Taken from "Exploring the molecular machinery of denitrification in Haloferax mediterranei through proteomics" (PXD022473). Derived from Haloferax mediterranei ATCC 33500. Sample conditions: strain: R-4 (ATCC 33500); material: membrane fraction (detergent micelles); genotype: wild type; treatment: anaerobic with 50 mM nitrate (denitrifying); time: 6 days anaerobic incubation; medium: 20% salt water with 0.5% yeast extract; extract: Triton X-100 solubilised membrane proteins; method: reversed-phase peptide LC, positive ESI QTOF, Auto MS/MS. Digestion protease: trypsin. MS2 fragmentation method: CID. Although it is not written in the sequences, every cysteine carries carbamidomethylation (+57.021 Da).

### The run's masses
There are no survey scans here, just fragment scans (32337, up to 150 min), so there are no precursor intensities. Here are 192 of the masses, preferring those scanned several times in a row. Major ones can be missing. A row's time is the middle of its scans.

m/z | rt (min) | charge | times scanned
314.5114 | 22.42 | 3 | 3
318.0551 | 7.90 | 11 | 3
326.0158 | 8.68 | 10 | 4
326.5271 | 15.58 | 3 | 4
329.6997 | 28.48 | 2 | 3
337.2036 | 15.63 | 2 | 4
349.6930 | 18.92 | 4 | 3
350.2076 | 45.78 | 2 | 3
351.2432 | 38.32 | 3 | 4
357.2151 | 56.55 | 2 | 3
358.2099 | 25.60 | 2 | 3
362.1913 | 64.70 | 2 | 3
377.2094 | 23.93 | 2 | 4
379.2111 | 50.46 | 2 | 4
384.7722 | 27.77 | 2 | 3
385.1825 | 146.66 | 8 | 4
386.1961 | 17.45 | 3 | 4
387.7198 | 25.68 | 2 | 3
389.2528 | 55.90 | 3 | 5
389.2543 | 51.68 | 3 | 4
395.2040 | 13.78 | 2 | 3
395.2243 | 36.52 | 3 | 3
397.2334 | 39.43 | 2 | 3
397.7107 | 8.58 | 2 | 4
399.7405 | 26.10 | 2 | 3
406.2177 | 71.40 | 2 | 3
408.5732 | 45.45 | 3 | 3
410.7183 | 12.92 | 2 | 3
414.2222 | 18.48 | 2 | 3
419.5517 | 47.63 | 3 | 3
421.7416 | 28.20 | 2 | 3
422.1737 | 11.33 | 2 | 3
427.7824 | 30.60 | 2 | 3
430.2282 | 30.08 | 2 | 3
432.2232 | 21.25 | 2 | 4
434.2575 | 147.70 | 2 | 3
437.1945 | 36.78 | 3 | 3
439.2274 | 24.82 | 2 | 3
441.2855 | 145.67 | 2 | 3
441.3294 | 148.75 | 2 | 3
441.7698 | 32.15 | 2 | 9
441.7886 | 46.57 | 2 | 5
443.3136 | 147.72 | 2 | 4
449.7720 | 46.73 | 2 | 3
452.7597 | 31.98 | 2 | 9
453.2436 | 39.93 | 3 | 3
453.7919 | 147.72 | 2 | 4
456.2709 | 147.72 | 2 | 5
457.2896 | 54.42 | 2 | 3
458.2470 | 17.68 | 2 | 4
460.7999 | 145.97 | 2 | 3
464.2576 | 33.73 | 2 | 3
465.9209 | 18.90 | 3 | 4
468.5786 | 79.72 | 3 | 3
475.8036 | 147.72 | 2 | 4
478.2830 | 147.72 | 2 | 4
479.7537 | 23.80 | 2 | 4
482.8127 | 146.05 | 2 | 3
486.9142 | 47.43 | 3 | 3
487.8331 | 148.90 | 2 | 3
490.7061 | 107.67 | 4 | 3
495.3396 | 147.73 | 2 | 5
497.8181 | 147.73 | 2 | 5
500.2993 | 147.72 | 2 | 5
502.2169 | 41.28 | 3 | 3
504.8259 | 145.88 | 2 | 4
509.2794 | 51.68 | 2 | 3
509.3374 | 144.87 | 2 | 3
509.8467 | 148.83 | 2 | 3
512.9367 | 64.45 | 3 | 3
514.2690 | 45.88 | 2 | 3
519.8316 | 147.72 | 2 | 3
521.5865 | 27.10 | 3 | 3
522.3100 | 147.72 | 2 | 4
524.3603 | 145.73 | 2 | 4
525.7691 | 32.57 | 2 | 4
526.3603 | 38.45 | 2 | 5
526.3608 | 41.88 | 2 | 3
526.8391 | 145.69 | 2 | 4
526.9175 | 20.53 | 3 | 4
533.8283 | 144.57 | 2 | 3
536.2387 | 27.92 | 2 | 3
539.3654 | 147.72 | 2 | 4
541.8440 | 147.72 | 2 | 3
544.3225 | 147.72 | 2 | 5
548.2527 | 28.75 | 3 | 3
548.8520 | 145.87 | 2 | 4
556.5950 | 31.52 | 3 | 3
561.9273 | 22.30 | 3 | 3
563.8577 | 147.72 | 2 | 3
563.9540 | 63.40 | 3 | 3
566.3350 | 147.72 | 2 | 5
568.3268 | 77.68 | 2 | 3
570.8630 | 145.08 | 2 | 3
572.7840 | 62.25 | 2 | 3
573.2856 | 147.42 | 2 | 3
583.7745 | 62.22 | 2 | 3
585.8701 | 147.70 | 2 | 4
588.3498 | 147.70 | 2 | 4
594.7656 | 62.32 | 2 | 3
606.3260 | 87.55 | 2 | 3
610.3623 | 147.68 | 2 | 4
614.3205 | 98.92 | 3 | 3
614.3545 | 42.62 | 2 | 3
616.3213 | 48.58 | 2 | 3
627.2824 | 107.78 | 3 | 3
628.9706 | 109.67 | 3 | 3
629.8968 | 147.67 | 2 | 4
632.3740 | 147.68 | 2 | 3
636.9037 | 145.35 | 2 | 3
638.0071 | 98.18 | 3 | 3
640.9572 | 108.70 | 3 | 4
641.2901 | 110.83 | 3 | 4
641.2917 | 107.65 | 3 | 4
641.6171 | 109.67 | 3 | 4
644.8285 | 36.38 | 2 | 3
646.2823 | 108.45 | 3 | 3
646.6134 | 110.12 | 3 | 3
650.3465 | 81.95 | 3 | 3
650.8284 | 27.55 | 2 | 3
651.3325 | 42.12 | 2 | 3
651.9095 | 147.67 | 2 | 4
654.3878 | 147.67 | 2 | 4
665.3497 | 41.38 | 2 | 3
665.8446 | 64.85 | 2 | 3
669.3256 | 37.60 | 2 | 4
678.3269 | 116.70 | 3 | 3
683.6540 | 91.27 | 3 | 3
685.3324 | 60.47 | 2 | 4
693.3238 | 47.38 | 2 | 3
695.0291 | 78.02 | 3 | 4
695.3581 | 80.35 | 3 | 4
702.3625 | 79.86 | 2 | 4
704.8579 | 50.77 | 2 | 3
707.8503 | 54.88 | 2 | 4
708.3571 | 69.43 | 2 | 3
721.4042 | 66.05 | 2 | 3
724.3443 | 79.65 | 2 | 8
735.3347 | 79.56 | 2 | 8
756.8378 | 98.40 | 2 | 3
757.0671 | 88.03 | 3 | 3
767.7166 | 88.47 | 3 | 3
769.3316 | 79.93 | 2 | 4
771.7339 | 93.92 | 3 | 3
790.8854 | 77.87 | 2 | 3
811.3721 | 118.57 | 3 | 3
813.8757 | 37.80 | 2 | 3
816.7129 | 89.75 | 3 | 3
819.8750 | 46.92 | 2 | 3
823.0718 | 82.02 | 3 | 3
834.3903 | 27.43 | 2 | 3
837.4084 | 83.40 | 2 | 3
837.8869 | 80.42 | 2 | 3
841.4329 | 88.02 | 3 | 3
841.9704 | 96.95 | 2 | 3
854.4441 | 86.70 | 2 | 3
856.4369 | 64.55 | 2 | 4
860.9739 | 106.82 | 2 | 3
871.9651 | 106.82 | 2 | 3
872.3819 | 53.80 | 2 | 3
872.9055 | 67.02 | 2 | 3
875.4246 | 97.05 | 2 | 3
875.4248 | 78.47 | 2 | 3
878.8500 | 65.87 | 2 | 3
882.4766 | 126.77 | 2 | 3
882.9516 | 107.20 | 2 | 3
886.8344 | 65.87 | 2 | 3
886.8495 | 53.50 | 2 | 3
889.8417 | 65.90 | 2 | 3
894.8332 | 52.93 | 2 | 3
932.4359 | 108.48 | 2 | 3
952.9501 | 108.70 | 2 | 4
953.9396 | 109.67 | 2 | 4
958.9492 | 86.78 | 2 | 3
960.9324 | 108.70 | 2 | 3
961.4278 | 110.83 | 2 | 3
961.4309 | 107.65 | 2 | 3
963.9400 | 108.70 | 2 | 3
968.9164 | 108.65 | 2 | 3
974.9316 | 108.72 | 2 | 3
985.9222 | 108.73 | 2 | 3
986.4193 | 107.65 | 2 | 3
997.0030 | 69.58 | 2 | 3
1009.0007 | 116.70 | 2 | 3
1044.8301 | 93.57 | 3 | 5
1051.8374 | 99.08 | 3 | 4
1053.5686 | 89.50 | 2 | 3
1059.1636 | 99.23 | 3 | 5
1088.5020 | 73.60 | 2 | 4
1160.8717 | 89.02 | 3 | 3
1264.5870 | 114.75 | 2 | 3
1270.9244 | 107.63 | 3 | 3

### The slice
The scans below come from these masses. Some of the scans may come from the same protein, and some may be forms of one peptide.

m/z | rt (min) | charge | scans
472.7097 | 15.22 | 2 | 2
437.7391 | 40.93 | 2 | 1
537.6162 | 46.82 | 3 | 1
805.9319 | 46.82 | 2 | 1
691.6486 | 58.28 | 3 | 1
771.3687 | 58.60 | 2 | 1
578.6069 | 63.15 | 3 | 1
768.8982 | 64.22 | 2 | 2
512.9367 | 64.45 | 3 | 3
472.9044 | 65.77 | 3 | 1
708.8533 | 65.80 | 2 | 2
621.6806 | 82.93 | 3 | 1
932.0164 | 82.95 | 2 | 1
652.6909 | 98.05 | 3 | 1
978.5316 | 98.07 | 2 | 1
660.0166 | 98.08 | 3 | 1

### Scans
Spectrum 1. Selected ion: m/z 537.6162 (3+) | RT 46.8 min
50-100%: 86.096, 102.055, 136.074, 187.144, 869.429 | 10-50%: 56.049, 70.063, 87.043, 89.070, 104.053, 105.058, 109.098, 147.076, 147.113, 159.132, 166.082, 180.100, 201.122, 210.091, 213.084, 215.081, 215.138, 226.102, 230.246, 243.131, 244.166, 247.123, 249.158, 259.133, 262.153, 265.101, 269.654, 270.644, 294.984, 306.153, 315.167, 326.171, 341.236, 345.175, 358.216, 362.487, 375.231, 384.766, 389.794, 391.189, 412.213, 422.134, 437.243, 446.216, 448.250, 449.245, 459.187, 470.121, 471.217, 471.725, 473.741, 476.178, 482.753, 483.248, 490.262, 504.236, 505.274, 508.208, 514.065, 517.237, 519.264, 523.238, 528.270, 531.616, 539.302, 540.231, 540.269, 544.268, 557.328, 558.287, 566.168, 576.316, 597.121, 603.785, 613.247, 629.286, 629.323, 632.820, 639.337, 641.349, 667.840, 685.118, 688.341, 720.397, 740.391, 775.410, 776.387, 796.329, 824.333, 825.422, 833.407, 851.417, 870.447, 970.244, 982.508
Candidates, best first: {"ITGGQTAIETTYVTR": "firm, 99%"}
Protein: CBS domain-containing protein (HFX_0255, I3R186)
Labelled peaks:
| m/z | ion |
|---|---|
| 375.231 | y3 |
| 269.654 | y4^2 |
| 639.337 | y5 |
| 740.391 | y6 |
| 869.429 | y7 |
| 982.508 | y8 |
| 215.138 | b2 |
| 558.287 | b6 |
| 629.323 | b7 |
| 851.417 | y7-H2O |
| 482.753 | y8-H2O^2 |
| 483.248 | y8-NH3^2 |
| 632.820 | y11-H2O^2 |
| 540.269 | b6-H2O |
| 187.144 | a2 |
| 244.166 | a3 |
| 531.616 | precursor-H2O^3 |
| 86.096 | L/I immonium |
| 102.055 | E immonium |
| 136.074 | Y immonium |

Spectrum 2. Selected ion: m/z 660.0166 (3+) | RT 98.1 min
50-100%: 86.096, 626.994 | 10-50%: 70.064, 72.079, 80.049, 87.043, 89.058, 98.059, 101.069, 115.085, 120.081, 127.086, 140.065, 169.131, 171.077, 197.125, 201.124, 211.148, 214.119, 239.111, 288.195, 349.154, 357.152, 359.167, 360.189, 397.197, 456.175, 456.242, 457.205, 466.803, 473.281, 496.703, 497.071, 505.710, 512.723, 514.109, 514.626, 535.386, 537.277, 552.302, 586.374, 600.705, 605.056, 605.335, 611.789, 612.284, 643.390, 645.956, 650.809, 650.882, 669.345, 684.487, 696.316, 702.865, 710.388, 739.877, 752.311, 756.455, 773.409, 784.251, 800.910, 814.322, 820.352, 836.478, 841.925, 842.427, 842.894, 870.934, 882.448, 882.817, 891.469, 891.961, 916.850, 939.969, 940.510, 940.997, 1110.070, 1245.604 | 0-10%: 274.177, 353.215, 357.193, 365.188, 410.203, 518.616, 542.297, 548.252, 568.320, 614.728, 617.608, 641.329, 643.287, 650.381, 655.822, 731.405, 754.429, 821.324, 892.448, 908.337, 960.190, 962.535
Candidates, best first: {"VPVYDGNLDNIIGIANIR + a sodium ion in place of a proton (+21.982 Da) (site open)": "tentative, 40%", "other": "tentative, 60%"}
Protein: CBS domain-containing protein (HFX_0255, I3R186), if the peptide is right
Labelled peaks:
| m/z | ion |
|---|---|
| 473.281 | y4 |
| 586.374 | y5 |
| 643.390 | y6 |
| 841.925 | y15^2 |
| 891.469 | y16^2 |
| 939.969 | y17^2 |
| 626.994 | y17^3 |
| 197.125 | b2 |
| 882.448 | y16-H2O^2 |
| 169.131 | a2 |
| 70.064 | P immonium |
| 72.079 | V immonium |
| 86.096 | L/I immonium |
| 842.427 | y15^2 iso1 |

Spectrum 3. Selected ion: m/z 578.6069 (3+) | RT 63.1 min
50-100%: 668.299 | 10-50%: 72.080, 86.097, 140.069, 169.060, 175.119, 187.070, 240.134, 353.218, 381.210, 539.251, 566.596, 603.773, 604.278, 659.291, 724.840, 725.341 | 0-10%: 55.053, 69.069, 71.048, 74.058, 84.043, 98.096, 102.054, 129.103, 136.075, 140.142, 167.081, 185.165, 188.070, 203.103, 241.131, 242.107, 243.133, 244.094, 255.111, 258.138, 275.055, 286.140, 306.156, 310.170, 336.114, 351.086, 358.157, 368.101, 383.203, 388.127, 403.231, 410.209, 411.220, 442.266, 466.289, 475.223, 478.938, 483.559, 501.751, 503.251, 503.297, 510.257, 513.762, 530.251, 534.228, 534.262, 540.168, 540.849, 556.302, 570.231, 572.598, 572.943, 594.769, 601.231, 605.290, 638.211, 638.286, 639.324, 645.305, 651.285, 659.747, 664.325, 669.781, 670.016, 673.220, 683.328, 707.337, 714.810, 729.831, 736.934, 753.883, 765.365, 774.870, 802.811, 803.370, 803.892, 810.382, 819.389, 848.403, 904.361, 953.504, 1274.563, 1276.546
Candidates, best first: {"EGVIEEEEREMLDR": "firm, 99%"}
Protein: CBS domain-containing protein (HFX_0255, I3R186)
Labelled peaks:
| m/z | ion |
|---|---|
| 175.119 | y1 |
| 403.231 | y3 |
| 534.262 | y4 |
| 410.209 | y6^2 |
| 539.251 | y8^2 |
| 603.773 | y9^2 |
| 668.299 | y10^2 |
| 724.840 | y11^2 |
| 483.559 | y11^3 |
| 187.070 | b2 |
| 286.140 | b3 |
| 645.305 | y5-H2O |
| 530.251 | y8-H2O^2 |
| 594.769 | y9-H2O^2 |
| 659.291 | y10-H2O^2 |
| 765.365 | y12-H2O^2 |
| 169.060 | b2-H2O |
| 381.210 | b4-H2O |
| 510.257 | b5-H2O |
| 102.054 | a1 |
| 572.598 | precursor-H2O^3 |
| 243.133 | int(IE) |
| 72.080 | V immonium |
| 84.043 | E-H2O immonium |
| 86.097 | L/I immonium |
| 604.278 | y9^2 iso1 |
| 725.341 | y11^2 iso1 |

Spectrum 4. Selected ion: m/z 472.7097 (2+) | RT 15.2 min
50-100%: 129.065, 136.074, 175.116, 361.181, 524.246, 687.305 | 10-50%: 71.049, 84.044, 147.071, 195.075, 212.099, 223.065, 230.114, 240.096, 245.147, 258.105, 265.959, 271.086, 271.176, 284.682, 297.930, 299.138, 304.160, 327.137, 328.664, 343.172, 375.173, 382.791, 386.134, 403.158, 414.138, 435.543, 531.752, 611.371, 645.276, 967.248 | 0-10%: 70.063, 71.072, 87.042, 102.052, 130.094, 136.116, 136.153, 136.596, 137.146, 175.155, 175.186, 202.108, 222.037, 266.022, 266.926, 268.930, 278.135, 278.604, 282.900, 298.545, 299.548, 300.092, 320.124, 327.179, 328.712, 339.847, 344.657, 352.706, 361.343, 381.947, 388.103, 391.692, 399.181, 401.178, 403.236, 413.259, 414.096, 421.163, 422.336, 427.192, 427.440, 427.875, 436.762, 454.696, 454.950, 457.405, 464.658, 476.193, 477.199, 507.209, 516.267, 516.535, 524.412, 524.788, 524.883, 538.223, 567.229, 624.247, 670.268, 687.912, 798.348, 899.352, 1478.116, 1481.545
Candidates, best first: {"EQYYGER": "firm, 98%"}
Protein: CBS domain-containing protein (HFX_0255, I3R186)
Labelled peaks:
| m/z | ion |
|---|---|
| 175.116 | y1 |
| 304.160 | y2 |
| 361.181 | y3 |
| 524.246 | y4 |
| 687.305 | y5 |
| 258.105 | b2 |
| 421.163 | b3 |
| 343.172 | y3-H2O |
| 507.209 | y4-NH3 |
| 670.268 | y5-NH3 |
| 798.348 | y6-NH3 |
| 399.181 | y6-H2O^2 |
| 240.096 | b2-H2O |
| 403.158 | b3-H2O |
| 102.052 | a1 |
| 230.114 | a2 |
| 84.044 | E-H2O immonium |
| 136.074 | Y immonium |

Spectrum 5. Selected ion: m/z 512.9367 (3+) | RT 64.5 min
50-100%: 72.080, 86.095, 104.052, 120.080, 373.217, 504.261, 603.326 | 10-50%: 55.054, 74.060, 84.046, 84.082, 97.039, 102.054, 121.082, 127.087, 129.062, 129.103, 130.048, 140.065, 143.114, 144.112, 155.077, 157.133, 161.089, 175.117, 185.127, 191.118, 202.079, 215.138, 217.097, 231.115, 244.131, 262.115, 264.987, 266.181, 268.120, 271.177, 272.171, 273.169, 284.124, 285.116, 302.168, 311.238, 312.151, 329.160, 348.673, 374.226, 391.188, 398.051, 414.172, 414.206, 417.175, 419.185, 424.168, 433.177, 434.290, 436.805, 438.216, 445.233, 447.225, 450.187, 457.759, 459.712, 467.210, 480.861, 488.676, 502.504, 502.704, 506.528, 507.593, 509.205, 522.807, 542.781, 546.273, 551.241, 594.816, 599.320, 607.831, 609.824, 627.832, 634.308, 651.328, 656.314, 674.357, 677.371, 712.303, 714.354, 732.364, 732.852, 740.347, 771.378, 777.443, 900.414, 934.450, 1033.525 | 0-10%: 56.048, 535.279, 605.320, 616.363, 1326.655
Candidates, best first: {"FNSTIAK[Carbamyl]EVMTPR": "good, 90%"}
Protein: CBS domain-containing protein (HFX_0255, I3R186)
Labelled peaks:
| m/z | ion |
|---|---|
| 175.117 | y1 |
| 272.171 | y2 |
| 373.217 | y3 |
| 504.261 | y4 |
| 603.326 | y5 |
| 302.168 | y5^2 |
| 732.364 | y6 |
| 594.816 | y10^2 |
| 262.115 | b2 |
| 450.187 | b4 |
| 634.308 | b6 |
| 934.450 | b8 |
| 1033.525 | b9 |
| 714.354 | y6-H2O |
| 433.177 | b4-NH3 |
| 72.080 | V immonium |
| 74.060 | T immonium |
| 86.095 | L/I immonium |
| 102.054 | E immonium |
| 104.052 | M immonium |
| 120.080 | F immonium |

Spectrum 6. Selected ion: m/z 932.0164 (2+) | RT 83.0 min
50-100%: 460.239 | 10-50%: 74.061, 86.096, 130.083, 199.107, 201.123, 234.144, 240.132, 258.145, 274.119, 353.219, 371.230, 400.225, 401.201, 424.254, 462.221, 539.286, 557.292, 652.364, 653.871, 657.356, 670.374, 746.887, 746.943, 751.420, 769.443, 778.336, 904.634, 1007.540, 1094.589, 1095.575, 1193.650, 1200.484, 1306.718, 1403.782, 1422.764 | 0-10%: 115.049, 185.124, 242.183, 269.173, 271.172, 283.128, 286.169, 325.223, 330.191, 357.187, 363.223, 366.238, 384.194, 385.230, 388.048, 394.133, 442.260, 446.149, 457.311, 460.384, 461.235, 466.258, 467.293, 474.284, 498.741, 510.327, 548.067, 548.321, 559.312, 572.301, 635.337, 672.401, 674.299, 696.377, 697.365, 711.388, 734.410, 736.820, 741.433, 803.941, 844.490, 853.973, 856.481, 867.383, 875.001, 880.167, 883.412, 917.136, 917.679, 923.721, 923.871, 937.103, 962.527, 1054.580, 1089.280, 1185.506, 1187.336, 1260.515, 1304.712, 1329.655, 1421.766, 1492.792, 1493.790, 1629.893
Candidates, best first: {"GVTIADIVSPTLHVPESK": "firm, 99%"}
Protein: CBS domain-containing protein (HFX_0255, I3R186)
Labelled peaks:
| m/z | ion |
|---|---|
| 234.144 | y2 |
| 460.239 | y4 |
| 559.312 | y5 |
| 696.377 | y6 |
| 1007.540 | y9 |
| 1094.589 | y10 |
| 1193.650 | y11 |
| 1306.718 | y12 |
| 653.871 | y12^2 |
| 1421.766 | y13 |
| 711.388 | y13^2 |
| 1492.792 | y14 |
| 853.973 | y16^2 |
| 258.145 | b3 |
| 371.230 | b4 |
| 442.260 | b5 |
| 557.292 | b6 |
| 670.374 | b7 |
| 769.443 | b8 |
| 856.481 | b9 |
| 1054.580 | b11 |
| 1304.712 | b13 |
| 1403.782 | b14 |
| 1629.893 | b16 |
| 240.132 | b3-H2O |
| 353.219 | b4-H2O |
| 424.254 | b5-H2O |
| 539.286 | b6-H2O |
| 652.364 | b7-H2O |
| 751.420 | b8-H2O |
| 199.107 | int(PT) |
| 201.123 | int(VT) |
| 401.201 | int(TIAD) |
| 548.321 | int(PTLHV) |
| 74.061 | T immonium |
| 86.096 | L/I immonium |
| 1493.790 | y14 iso1 |

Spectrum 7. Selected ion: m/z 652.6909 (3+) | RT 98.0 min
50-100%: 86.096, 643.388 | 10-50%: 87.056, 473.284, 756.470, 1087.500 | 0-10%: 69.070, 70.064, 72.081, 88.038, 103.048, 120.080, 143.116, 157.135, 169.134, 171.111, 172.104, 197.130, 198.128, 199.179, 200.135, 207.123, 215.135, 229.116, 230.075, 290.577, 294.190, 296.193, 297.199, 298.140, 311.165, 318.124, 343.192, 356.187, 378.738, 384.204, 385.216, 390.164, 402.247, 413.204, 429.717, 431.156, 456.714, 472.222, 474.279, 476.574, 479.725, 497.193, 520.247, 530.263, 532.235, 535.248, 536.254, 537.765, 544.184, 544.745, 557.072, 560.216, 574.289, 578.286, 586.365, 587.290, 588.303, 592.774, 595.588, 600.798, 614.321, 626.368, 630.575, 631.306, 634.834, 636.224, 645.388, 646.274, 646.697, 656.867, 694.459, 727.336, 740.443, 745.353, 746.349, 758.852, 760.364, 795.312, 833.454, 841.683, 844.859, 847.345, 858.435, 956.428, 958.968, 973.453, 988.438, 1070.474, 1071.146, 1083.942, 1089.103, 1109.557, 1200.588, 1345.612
Candidates, best first: {"VPVYDGNLDNIIGIANIR": "firm, 99%"}
Protein: CBS domain-containing protein (HFX_0255, I3R186)
Labelled peaks:
| m/z | ion |
|---|---|
| 402.247 | y3 |
| 473.284 | y4 |
| 586.365 | y5 |
| 643.388 | y6 |
| 756.470 | y7 |
| 378.738 | y7^2 |
| 197.130 | b2 |
| 296.193 | b3 |
| 574.289 | b5 |
| 631.306 | b6 |
| 745.353 | b7 |
| 858.435 | b8 |
| 973.453 | b9 |
| 1087.500 | b10 |
| 1200.588 | b11 |
| 385.216 | y3-NH3 |
| 626.368 | y6-NH3 |
| 727.336 | b7-H2O |
| 956.428 | b9-NH3 |
| 1070.474 | b10-NH3 |
| 169.134 | a2 |
| 646.697 | precursor-H2O^3 |
| 143.116 | int(IG-CO) |
| 171.111 | int(IG) |
| 229.116 | int(LD) |
| 230.075 | int(DN) |
| 70.064 | P immonium |
| 72.081 | V immonium |
| 86.096 | L/I immonium |
| 87.056 | N immonium |
| 88.038 | D immonium |

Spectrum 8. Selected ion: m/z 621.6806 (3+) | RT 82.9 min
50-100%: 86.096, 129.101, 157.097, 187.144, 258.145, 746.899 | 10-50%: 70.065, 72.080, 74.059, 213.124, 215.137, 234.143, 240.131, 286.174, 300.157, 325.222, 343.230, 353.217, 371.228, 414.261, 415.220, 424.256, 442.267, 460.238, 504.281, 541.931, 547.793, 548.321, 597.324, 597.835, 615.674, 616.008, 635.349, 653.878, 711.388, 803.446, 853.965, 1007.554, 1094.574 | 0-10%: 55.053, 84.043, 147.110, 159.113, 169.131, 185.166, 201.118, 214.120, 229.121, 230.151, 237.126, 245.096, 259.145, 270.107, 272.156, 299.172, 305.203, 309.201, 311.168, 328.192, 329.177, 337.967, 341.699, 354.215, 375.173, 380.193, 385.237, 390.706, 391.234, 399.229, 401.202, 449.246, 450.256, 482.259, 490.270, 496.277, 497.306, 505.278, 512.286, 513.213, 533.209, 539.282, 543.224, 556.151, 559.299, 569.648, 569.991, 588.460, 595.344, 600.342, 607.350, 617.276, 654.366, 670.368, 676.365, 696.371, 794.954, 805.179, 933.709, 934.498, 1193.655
The same neutral mass as scan 6, in a different charge state and at about the same time. Shared peaks include that scan's y5, y6, y9, y10, y11, y12^2, y13^2 and y16^2.
Candidates, best first: {"GVTIADIVSPTLHVPESK": "firm, 99%"}
Protein: CBS domain-containing protein (HFX_0255, I3R186)
Labelled peaks:
| m/z | ion |
|---|---|
| 74.059 | y1^2 |
| 234.143 | y2 |
| 460.238 | y4 |
| 559.299 | y5 |
| 696.371 | y6 |
| 1007.554 | y9 |
| 504.281 | y9^2 |
| 1094.574 | y10 |
| 547.793 | y10^2 |
| 1193.655 | y11 |
| 597.324 | y11^2 |
| 653.878 | y12^2 |
| 711.388 | y13^2 |
| 746.899 | y14^2 |
| 803.446 | y15^2 |
| 853.965 | y16^2 |
| 569.648 | y16^3 |
| 157.097 | b2 |
| 258.145 | b3 |
| 371.228 | b4 |
| 442.267 | b5 |
| 670.368 | b7 |
| 240.131 | b3-H2O |
| 353.217 | b4-H2O |
| 424.256 | b5-H2O |
| 539.282 | b6-H2O |
| 129.101 | a2 |
| 230.151 | a3 |
| 615.674 | precursor-H2O^3 |
| 616.008 | precursor-NH3^3 |
| 187.144 | int(TI-CO) |
| 215.137 | int(TI) |
| 286.174 | int(TIA) |
| 300.157 | int(IAD) |
| 401.202 | int(TIAD) |
| 415.220 | int(DIVS) |
| 449.246 | int(PTLH) |
| 548.321 | int(PTLHV) |
| 70.065 | P immonium |
| 72.080 | V immonium |
| 84.043 | E-H2O immonium |
| 86.096 | L/I immonium |

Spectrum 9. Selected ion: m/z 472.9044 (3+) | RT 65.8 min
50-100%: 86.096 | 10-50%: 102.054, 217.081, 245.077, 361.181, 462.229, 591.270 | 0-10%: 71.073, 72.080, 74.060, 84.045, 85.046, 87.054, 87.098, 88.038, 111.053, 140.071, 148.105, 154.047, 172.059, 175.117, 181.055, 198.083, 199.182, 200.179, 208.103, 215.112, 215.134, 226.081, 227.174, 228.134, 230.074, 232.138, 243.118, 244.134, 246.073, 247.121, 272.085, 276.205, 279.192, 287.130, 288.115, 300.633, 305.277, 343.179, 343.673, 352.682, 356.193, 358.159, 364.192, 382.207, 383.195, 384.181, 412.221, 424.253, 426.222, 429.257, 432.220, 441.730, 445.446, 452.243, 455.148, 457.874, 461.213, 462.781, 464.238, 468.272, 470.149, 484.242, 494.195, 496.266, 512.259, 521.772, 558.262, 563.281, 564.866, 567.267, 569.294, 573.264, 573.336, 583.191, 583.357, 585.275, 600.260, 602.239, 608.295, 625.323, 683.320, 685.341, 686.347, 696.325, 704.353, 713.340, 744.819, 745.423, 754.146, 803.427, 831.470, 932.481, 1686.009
Candidates, best first: {"DEIQNLIETGER": "firm, 99%"}
Protein: CBS domain-containing protein (HFX_0255, I3R186)
Labelled peaks:
| m/z | ion |
|---|---|
| 175.117 | y1 |
| 361.181 | y3 |
| 462.229 | y4 |
| 591.270 | y5 |
| 704.353 | y6 |
| 352.682 | y6^2 |
| 245.077 | b2 |
| 358.159 | b3 |
| 600.260 | b5 |
| 713.340 | b6 |
| 287.130 | y2-NH3 |
| 573.264 | y5-H2O |
| 686.347 | y6-H2O |
| 343.673 | y6-H2O^2 |
| 696.325 | b6-NH3 |
| 88.038 | a1 |
| 217.081 | a2 |
| 227.174 | int(LI) |
| 228.134 | int(NL) |
| 288.115 | int(ETG) |
| 356.193 | int(IQN) |
| 74.060 | T immonium |
| 84.045 | E-H2O immonium |
| 86.096 | L/I immonium |
| 87.054 | N immonium |
| 102.054 | E immonium |
| 87.098 | L/I immonium iso1 |

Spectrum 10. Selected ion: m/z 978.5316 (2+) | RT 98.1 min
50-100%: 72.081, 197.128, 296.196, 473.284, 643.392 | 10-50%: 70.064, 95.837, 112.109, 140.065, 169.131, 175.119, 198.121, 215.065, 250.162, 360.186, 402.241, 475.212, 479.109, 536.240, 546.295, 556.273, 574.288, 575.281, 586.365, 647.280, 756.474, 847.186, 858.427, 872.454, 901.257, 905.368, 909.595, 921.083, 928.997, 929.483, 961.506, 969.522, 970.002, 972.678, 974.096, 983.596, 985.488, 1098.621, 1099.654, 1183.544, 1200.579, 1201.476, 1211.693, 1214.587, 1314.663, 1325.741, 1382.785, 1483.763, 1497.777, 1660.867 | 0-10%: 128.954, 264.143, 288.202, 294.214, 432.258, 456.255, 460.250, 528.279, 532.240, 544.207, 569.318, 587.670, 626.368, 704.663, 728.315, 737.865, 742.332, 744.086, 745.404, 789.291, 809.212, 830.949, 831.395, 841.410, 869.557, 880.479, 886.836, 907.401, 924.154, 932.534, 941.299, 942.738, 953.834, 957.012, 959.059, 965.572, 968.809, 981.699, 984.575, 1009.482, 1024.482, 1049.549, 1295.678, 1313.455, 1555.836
The same neutral mass as scan 7, at another charge and at about the same time. Recurring here: that scan's b5, b8, b11, y3, y4, y5, y6 and y7.
Candidates, best first: {"VPVYDGNLDNIIGIANIR": "firm, 99%"}
Protein: CBS domain-containing protein (HFX_0255, I3R186)
Labelled peaks:
| m/z | ion |
|---|---|
| 175.119 | y1 |
| 288.202 | y2 |
| 402.241 | y3 |
| 473.284 | y4 |
| 586.365 | y5 |
| 643.392 | y6 |
| 756.474 | y7 |
| 869.557 | y8 |
| 983.596 | y9 |
| 1098.621 | y10 |
| 1211.693 | y11 |
| 1325.741 | y12 |
| 1382.785 | y13 |
| 1497.777 | y14 |
| 1660.867 | y15 |
| 830.949 | y15^2 |
| 880.479 | y16^2 |
| 928.997 | y17^2 |
| 197.128 | b2 |
| 296.196 | b3 |
| 574.288 | b5 |
| 858.427 | b8 |
| 1200.579 | b11 |
| 1483.763 | b14 |
| 456.255 | y4-NH3 |
| 626.368 | y6-NH3 |
| 556.273 | b5-H2O |
| 728.315 | b7-NH3 |
| 841.410 | b8-NH3 |
| 1183.544 | b11-NH3 |
| 1295.678 | b12-H2O |
| 169.131 | a2 |
| 969.522 | precursor-H2O^2 |
| 970.002 | precursor-NH3^2 |
| 532.240 | int(PVYDG) |
| 70.064 | P immonium |
| 72.081 | V immonium |

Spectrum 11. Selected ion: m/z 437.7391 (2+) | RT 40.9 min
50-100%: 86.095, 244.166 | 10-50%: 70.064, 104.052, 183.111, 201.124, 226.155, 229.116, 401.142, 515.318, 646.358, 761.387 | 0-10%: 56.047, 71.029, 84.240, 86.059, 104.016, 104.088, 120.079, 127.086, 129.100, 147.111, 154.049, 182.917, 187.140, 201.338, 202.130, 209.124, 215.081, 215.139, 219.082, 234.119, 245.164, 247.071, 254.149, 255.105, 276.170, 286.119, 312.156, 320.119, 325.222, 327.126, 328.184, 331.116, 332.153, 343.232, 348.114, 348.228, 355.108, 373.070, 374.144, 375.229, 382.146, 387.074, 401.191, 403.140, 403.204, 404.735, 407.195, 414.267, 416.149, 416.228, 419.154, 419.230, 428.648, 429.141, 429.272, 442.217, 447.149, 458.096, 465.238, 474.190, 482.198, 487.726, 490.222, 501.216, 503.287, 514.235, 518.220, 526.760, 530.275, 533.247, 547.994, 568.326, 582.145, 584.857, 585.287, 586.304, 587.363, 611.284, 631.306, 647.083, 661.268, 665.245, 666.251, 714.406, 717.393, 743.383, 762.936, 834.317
Candidates, best first: {"LDMTAVPK": "firm, 99%"}
Protein: CBS domain-containing protein (HFX_0255, I3R186)
Labelled peaks:
| m/z | ion |
|---|---|
| 147.111 | y1 |
| 244.166 | y2 |
| 343.232 | y3 |
| 414.267 | y4 |
| 515.318 | y5 |
| 646.358 | y6 |
| 761.387 | y7 |
| 229.116 | b2 |
| 631.306 | b6 |
| 226.155 | y2-H2O |
| 325.222 | y3-H2O |
| 743.383 | y7-H2O |
| 514.235 | b5-H2O |
| 201.124 | a2 |
| 70.064 | P immonium |
| 86.095 | L/I immonium |
| 104.052 | M immonium |

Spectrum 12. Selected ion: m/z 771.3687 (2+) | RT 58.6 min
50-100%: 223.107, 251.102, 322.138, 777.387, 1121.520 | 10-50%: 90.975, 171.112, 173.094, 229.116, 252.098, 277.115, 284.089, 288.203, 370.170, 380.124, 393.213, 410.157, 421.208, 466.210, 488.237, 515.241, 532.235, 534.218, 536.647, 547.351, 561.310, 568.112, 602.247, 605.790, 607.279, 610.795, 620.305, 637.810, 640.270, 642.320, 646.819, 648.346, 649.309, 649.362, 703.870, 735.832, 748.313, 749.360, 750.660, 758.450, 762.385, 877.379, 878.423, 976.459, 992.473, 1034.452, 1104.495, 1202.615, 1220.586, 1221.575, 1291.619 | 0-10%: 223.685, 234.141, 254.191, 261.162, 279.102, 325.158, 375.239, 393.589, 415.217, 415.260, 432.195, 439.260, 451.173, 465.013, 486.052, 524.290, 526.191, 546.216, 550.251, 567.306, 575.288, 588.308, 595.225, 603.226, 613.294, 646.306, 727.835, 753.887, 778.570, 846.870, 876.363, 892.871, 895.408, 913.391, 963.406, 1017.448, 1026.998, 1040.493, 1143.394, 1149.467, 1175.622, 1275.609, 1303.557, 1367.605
Candidates, best first: {"SYAVENTESWSLR": "firm, 99%"}
Protein: CBS domain-containing protein (HFX_0255, I3R186)
Labelled peaks:
| m/z | ion |
|---|---|
| 288.203 | y2 |
| 375.239 | y3 |
| 561.310 | y4 |
| 648.346 | y5 |
| 777.387 | y6 |
| 878.423 | y7 |
| 992.473 | y8 |
| 1121.520 | y9 |
| 1220.586 | y10 |
| 610.795 | y10^2 |
| 1291.619 | y11 |
| 646.306 | y11^2 |
| 727.835 | y12^2 |
| 251.102 | b2 |
| 322.138 | b3 |
| 421.208 | b4 |
| 550.251 | b5 |
| 1367.605 | b12 |
| 488.237 | y8-NH3^2 |
| 1104.495 | y9-NH3 |
| 637.810 | y11-NH3^2 |
| 532.235 | b5-H2O |
| 748.313 | b7-NH3 |
| 876.363 | b8-H2O |
| 963.406 | b9-H2O |
| 1149.467 | b10-H2O |
| 223.107 | a2 |
| 393.213 | a4 |
| 171.112 | int(AV) |
| 229.116 | int(VE) |

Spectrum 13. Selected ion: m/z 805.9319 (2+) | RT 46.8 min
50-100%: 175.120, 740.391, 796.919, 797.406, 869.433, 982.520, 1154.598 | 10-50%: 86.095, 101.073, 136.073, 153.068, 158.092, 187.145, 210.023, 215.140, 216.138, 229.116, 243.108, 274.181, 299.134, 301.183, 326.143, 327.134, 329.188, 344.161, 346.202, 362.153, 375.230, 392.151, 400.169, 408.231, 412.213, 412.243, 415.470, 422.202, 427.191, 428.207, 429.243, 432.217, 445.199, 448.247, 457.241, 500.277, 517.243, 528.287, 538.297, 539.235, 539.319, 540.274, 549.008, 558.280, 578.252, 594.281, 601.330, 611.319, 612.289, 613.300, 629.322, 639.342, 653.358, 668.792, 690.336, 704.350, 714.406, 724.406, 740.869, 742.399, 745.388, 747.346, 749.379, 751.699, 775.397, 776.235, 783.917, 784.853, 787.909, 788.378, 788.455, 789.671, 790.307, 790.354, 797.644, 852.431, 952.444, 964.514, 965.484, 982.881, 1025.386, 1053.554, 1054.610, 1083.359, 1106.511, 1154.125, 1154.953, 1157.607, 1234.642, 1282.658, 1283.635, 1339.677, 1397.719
The same neutral mass as scan 1, at another charge and at about the same time. Shared peaks include scan 1's b2, b6, b7, y3, y5, y6, y7 and y8.
Candidates, best first: {"ITGGQTAIETTYVTR": "good, 90%"}
Protein: CBS domain-containing protein (HFX_0255, I3R186)
Labelled peaks:
| m/z | ion |
|---|---|
| 175.120 | y1 |
| 375.230 | y3 |
| 538.297 | y4 |
| 639.342 | y5 |
| 740.391 | y6 |
| 869.433 | y7 |
| 982.520 | y8 |
| 1053.554 | y9 |
| 1154.598 | y10 |
| 1282.658 | y11 |
| 1339.677 | y12 |
| 749.379 | y14^2 |
| 215.140 | b2 |
| 457.241 | b5 |
| 558.280 | b6 |
| 629.322 | b7 |
| 742.399 | b8 |
| 158.092 | y1-NH3 |
| 964.514 | y8-H2O |
| 965.484 | y8-NH3 |
| 690.336 | y13-NH3^2 |
| 740.869 | y14-NH3^2 |
| 540.274 | b6-H2O |
| 611.319 | b7-H2O |
| 612.289 | b7-NH3 |
| 724.406 | b8-H2O |
| 187.145 | a2 |
| 429.243 | a5 |
| 601.330 | a7 |
| 796.919 | precursor-H2O^2 |
| 797.406 | precursor-NH3^2 |
| 243.108 | int(GGQ) |
| 86.095 | L/I immonium |
| 136.073 | Y immonium |

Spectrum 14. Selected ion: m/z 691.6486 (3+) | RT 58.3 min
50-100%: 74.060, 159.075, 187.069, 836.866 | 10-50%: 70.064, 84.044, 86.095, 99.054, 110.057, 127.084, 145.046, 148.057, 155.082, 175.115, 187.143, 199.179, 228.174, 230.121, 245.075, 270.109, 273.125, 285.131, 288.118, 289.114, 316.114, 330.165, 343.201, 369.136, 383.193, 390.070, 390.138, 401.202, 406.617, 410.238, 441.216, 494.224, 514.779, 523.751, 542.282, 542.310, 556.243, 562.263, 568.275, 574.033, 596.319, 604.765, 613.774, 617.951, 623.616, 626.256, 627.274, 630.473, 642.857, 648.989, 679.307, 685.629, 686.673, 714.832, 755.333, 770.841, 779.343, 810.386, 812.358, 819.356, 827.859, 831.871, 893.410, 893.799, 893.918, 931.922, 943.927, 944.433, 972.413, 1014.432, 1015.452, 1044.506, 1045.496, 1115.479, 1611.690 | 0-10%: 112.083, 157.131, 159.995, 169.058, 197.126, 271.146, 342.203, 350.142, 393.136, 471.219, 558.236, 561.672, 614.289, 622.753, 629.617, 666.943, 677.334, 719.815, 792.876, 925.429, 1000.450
Candidates, best first: {"DATIDEAIETCVQADHER": "firm, 99%"}
Protein: CBS domain-containing protein (HFX_0255, I3R186)
Labelled peaks:
| m/z | ion |
|---|---|
| 175.115 | y1 |
| 441.216 | y3 |
| 556.243 | y4 |
| 627.274 | y5 |
| 755.333 | y6 |
| 1014.432 | y8 |
| 1115.479 | y9 |
| 558.236 | y9^2 |
| 622.753 | y10^2 |
| 679.307 | y11^2 |
| 714.832 | y12^2 |
| 779.343 | y13^2 |
| 836.866 | y14^2 |
| 893.410 | y15^2 |
| 943.927 | y16^2 |
| 629.617 | y16^3 |
| 187.069 | b2 |
| 288.118 | b3 |
| 401.202 | b4 |
| 770.841 | y13-NH3^2 |
| 827.859 | y14-H2O^2 |
| 169.058 | b2-H2O |
| 270.109 | b3-H2O |
| 383.193 | b4-H2O |
| 159.075 | a2 |
| 685.629 | precursor-H2O^3 |
| 316.114 | int(DEA) |
| 330.165 | int(TID) |
| 74.060 | T immonium |
| 84.044 | E-H2O immonium |
| 86.095 | L/I immonium |
| 893.918 | y15^2 iso1 |

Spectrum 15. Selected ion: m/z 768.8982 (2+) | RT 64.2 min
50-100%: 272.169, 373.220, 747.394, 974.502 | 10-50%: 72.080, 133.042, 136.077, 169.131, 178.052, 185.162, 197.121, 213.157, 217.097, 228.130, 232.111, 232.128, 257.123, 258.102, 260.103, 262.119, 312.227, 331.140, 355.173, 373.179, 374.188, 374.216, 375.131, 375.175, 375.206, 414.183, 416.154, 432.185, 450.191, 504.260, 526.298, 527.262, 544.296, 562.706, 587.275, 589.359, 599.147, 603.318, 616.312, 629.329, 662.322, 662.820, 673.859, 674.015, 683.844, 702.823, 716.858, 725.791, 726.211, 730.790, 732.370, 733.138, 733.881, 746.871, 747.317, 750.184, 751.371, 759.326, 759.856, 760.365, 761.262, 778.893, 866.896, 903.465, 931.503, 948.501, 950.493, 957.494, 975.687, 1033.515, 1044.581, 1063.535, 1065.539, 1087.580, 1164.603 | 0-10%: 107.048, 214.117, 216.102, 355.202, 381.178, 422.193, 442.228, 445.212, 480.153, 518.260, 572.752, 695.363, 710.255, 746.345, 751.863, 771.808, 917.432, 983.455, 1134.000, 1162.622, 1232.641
The same neutral mass as scan 5, in a different charge state and at about the same time. Recurring here: scan 5's b2, b4, b9, y2, y3, y4, y5 and y6.
Candidates, best first: {"FNSTIAK[Carbamyl]EVMTPR": "good, 90%"}
Protein: CBS domain-containing protein (HFX_0255, I3R186)
Labelled peaks:
| m/z | ion |
|---|---|
| 272.169 | y2 |
| 373.220 | y3 |
| 504.260 | y4 |
| 603.318 | y5 |
| 732.370 | y6 |
| 903.465 | y7 |
| 974.502 | y8 |
| 1087.580 | y9 |
| 544.296 | y9^2 |
| 695.363 | y12^2 |
| 262.119 | b2 |
| 450.191 | b4 |
| 1033.515 | b9 |
| 355.202 | y3-H2O |
| 957.494 | y8-NH3 |
| 629.329 | y11-H2O^2 |
| 331.140 | b3-H2O |
| 432.185 | b4-H2O |
| 616.312 | b6-H2O |
| 917.432 | b8-NH3 |
| 760.365 | precursor-NH3^2 |
| 72.080 | V immonium |

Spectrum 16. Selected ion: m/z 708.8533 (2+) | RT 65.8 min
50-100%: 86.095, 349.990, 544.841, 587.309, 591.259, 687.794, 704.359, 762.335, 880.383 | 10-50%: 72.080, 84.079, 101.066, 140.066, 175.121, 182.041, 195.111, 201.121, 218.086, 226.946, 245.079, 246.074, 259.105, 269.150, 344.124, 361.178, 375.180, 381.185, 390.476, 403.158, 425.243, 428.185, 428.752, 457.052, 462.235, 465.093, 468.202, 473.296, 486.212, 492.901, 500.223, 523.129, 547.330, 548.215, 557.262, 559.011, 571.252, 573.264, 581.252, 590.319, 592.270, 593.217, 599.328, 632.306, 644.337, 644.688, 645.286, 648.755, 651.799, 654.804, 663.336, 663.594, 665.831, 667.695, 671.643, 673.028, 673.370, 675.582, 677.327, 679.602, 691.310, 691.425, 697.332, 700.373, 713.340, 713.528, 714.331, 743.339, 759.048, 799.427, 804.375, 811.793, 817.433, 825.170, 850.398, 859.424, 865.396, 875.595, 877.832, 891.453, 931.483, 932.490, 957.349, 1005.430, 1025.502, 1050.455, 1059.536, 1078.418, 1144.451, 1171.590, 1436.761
The same neutral mass as scan 9, in a different charge state and at about the same time. The peaks in common include that scan's b2, b6, y1, y3, y4 and y6.
Candidates, best first: {"DEIQNLIETGER": "firm, 99%"}
Protein: CBS domain-containing protein (HFX_0255, I3R186)
Labelled peaks:
| m/z | ion |
|---|---|
| 175.121 | y1 |
| 361.178 | y3 |
| 462.235 | y4 |
| 704.359 | y6 |
| 817.433 | y7 |
| 931.483 | y8 |
| 1059.536 | y9 |
| 245.079 | b2 |
| 486.212 | b4 |
| 713.340 | b6 |
| 573.264 | y5-H2O |
| 799.427 | y7-H2O |
| 468.202 | b4-H2O |
| 86.095 | L/I immonium |

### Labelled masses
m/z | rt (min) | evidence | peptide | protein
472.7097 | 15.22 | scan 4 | EQYYGER | CBS domain-containing protein (I3R186)
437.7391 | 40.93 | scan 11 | LDMTAVPK | CBS domain-containing protein (I3R186)
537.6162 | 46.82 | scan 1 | ITGGQTAIETTYVTR | CBS domain-containing protein (I3R186)
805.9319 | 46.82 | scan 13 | ITGGQTAIETTYVTR | CBS domain-containing protein (I3R186)
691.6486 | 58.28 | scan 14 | DATIDEAIETCVQADHER | CBS domain-containing protein (I3R186)
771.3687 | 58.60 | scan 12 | SYAVENTESWSLR | CBS domain-containing protein (I3R186)
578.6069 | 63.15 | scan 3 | EGVIEEEEREMLDR | CBS domain-containing protein (I3R186)
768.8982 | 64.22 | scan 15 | FNSTIAK[Carbamyl]EVMTPR | CBS domain-containing protein (I3R186)
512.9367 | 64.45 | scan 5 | FNSTIAK[Carbamyl]EVMTPR | CBS domain-containing protein (I3R186)
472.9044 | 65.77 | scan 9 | DEIQNLIETGER | CBS domain-containing protein (I3R186)
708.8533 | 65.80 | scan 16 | DEIQNLIETGER | CBS domain-containing protein (I3R186)
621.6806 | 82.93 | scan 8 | GVTIADIVSPTLHVPESK | CBS domain-containing protein (I3R186)
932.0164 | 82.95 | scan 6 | GVTIADIVSPTLHVPESK | CBS domain-containing protein (I3R186)
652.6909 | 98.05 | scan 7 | VPVYDGNLDNIIGIANIR | CBS domain-containing protein (I3R186)
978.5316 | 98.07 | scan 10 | VPVYDGNLDNIIGIANIR | CBS domain-containing protein (I3R186)
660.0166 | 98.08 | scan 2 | VPVYDGNLDNIIGIANIR with a sodium ion in place of a proton (+21.982 Da) (unlocalised) (only a guess) | CBS domain-containing protein (I3R186), if the peptide is right

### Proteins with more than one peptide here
- Scans 1, 3, 4, 5, 6, 7, 8, 9, 10, 11, 12, 13, 14, 15 and 16: 10 peptides of CBS domain-containing protein (HFX_0255, I3R186). These scans cover residues 141-153, 182-222, 226-282 and 287-311 of its 465 residues. Scan 2 may belong here too.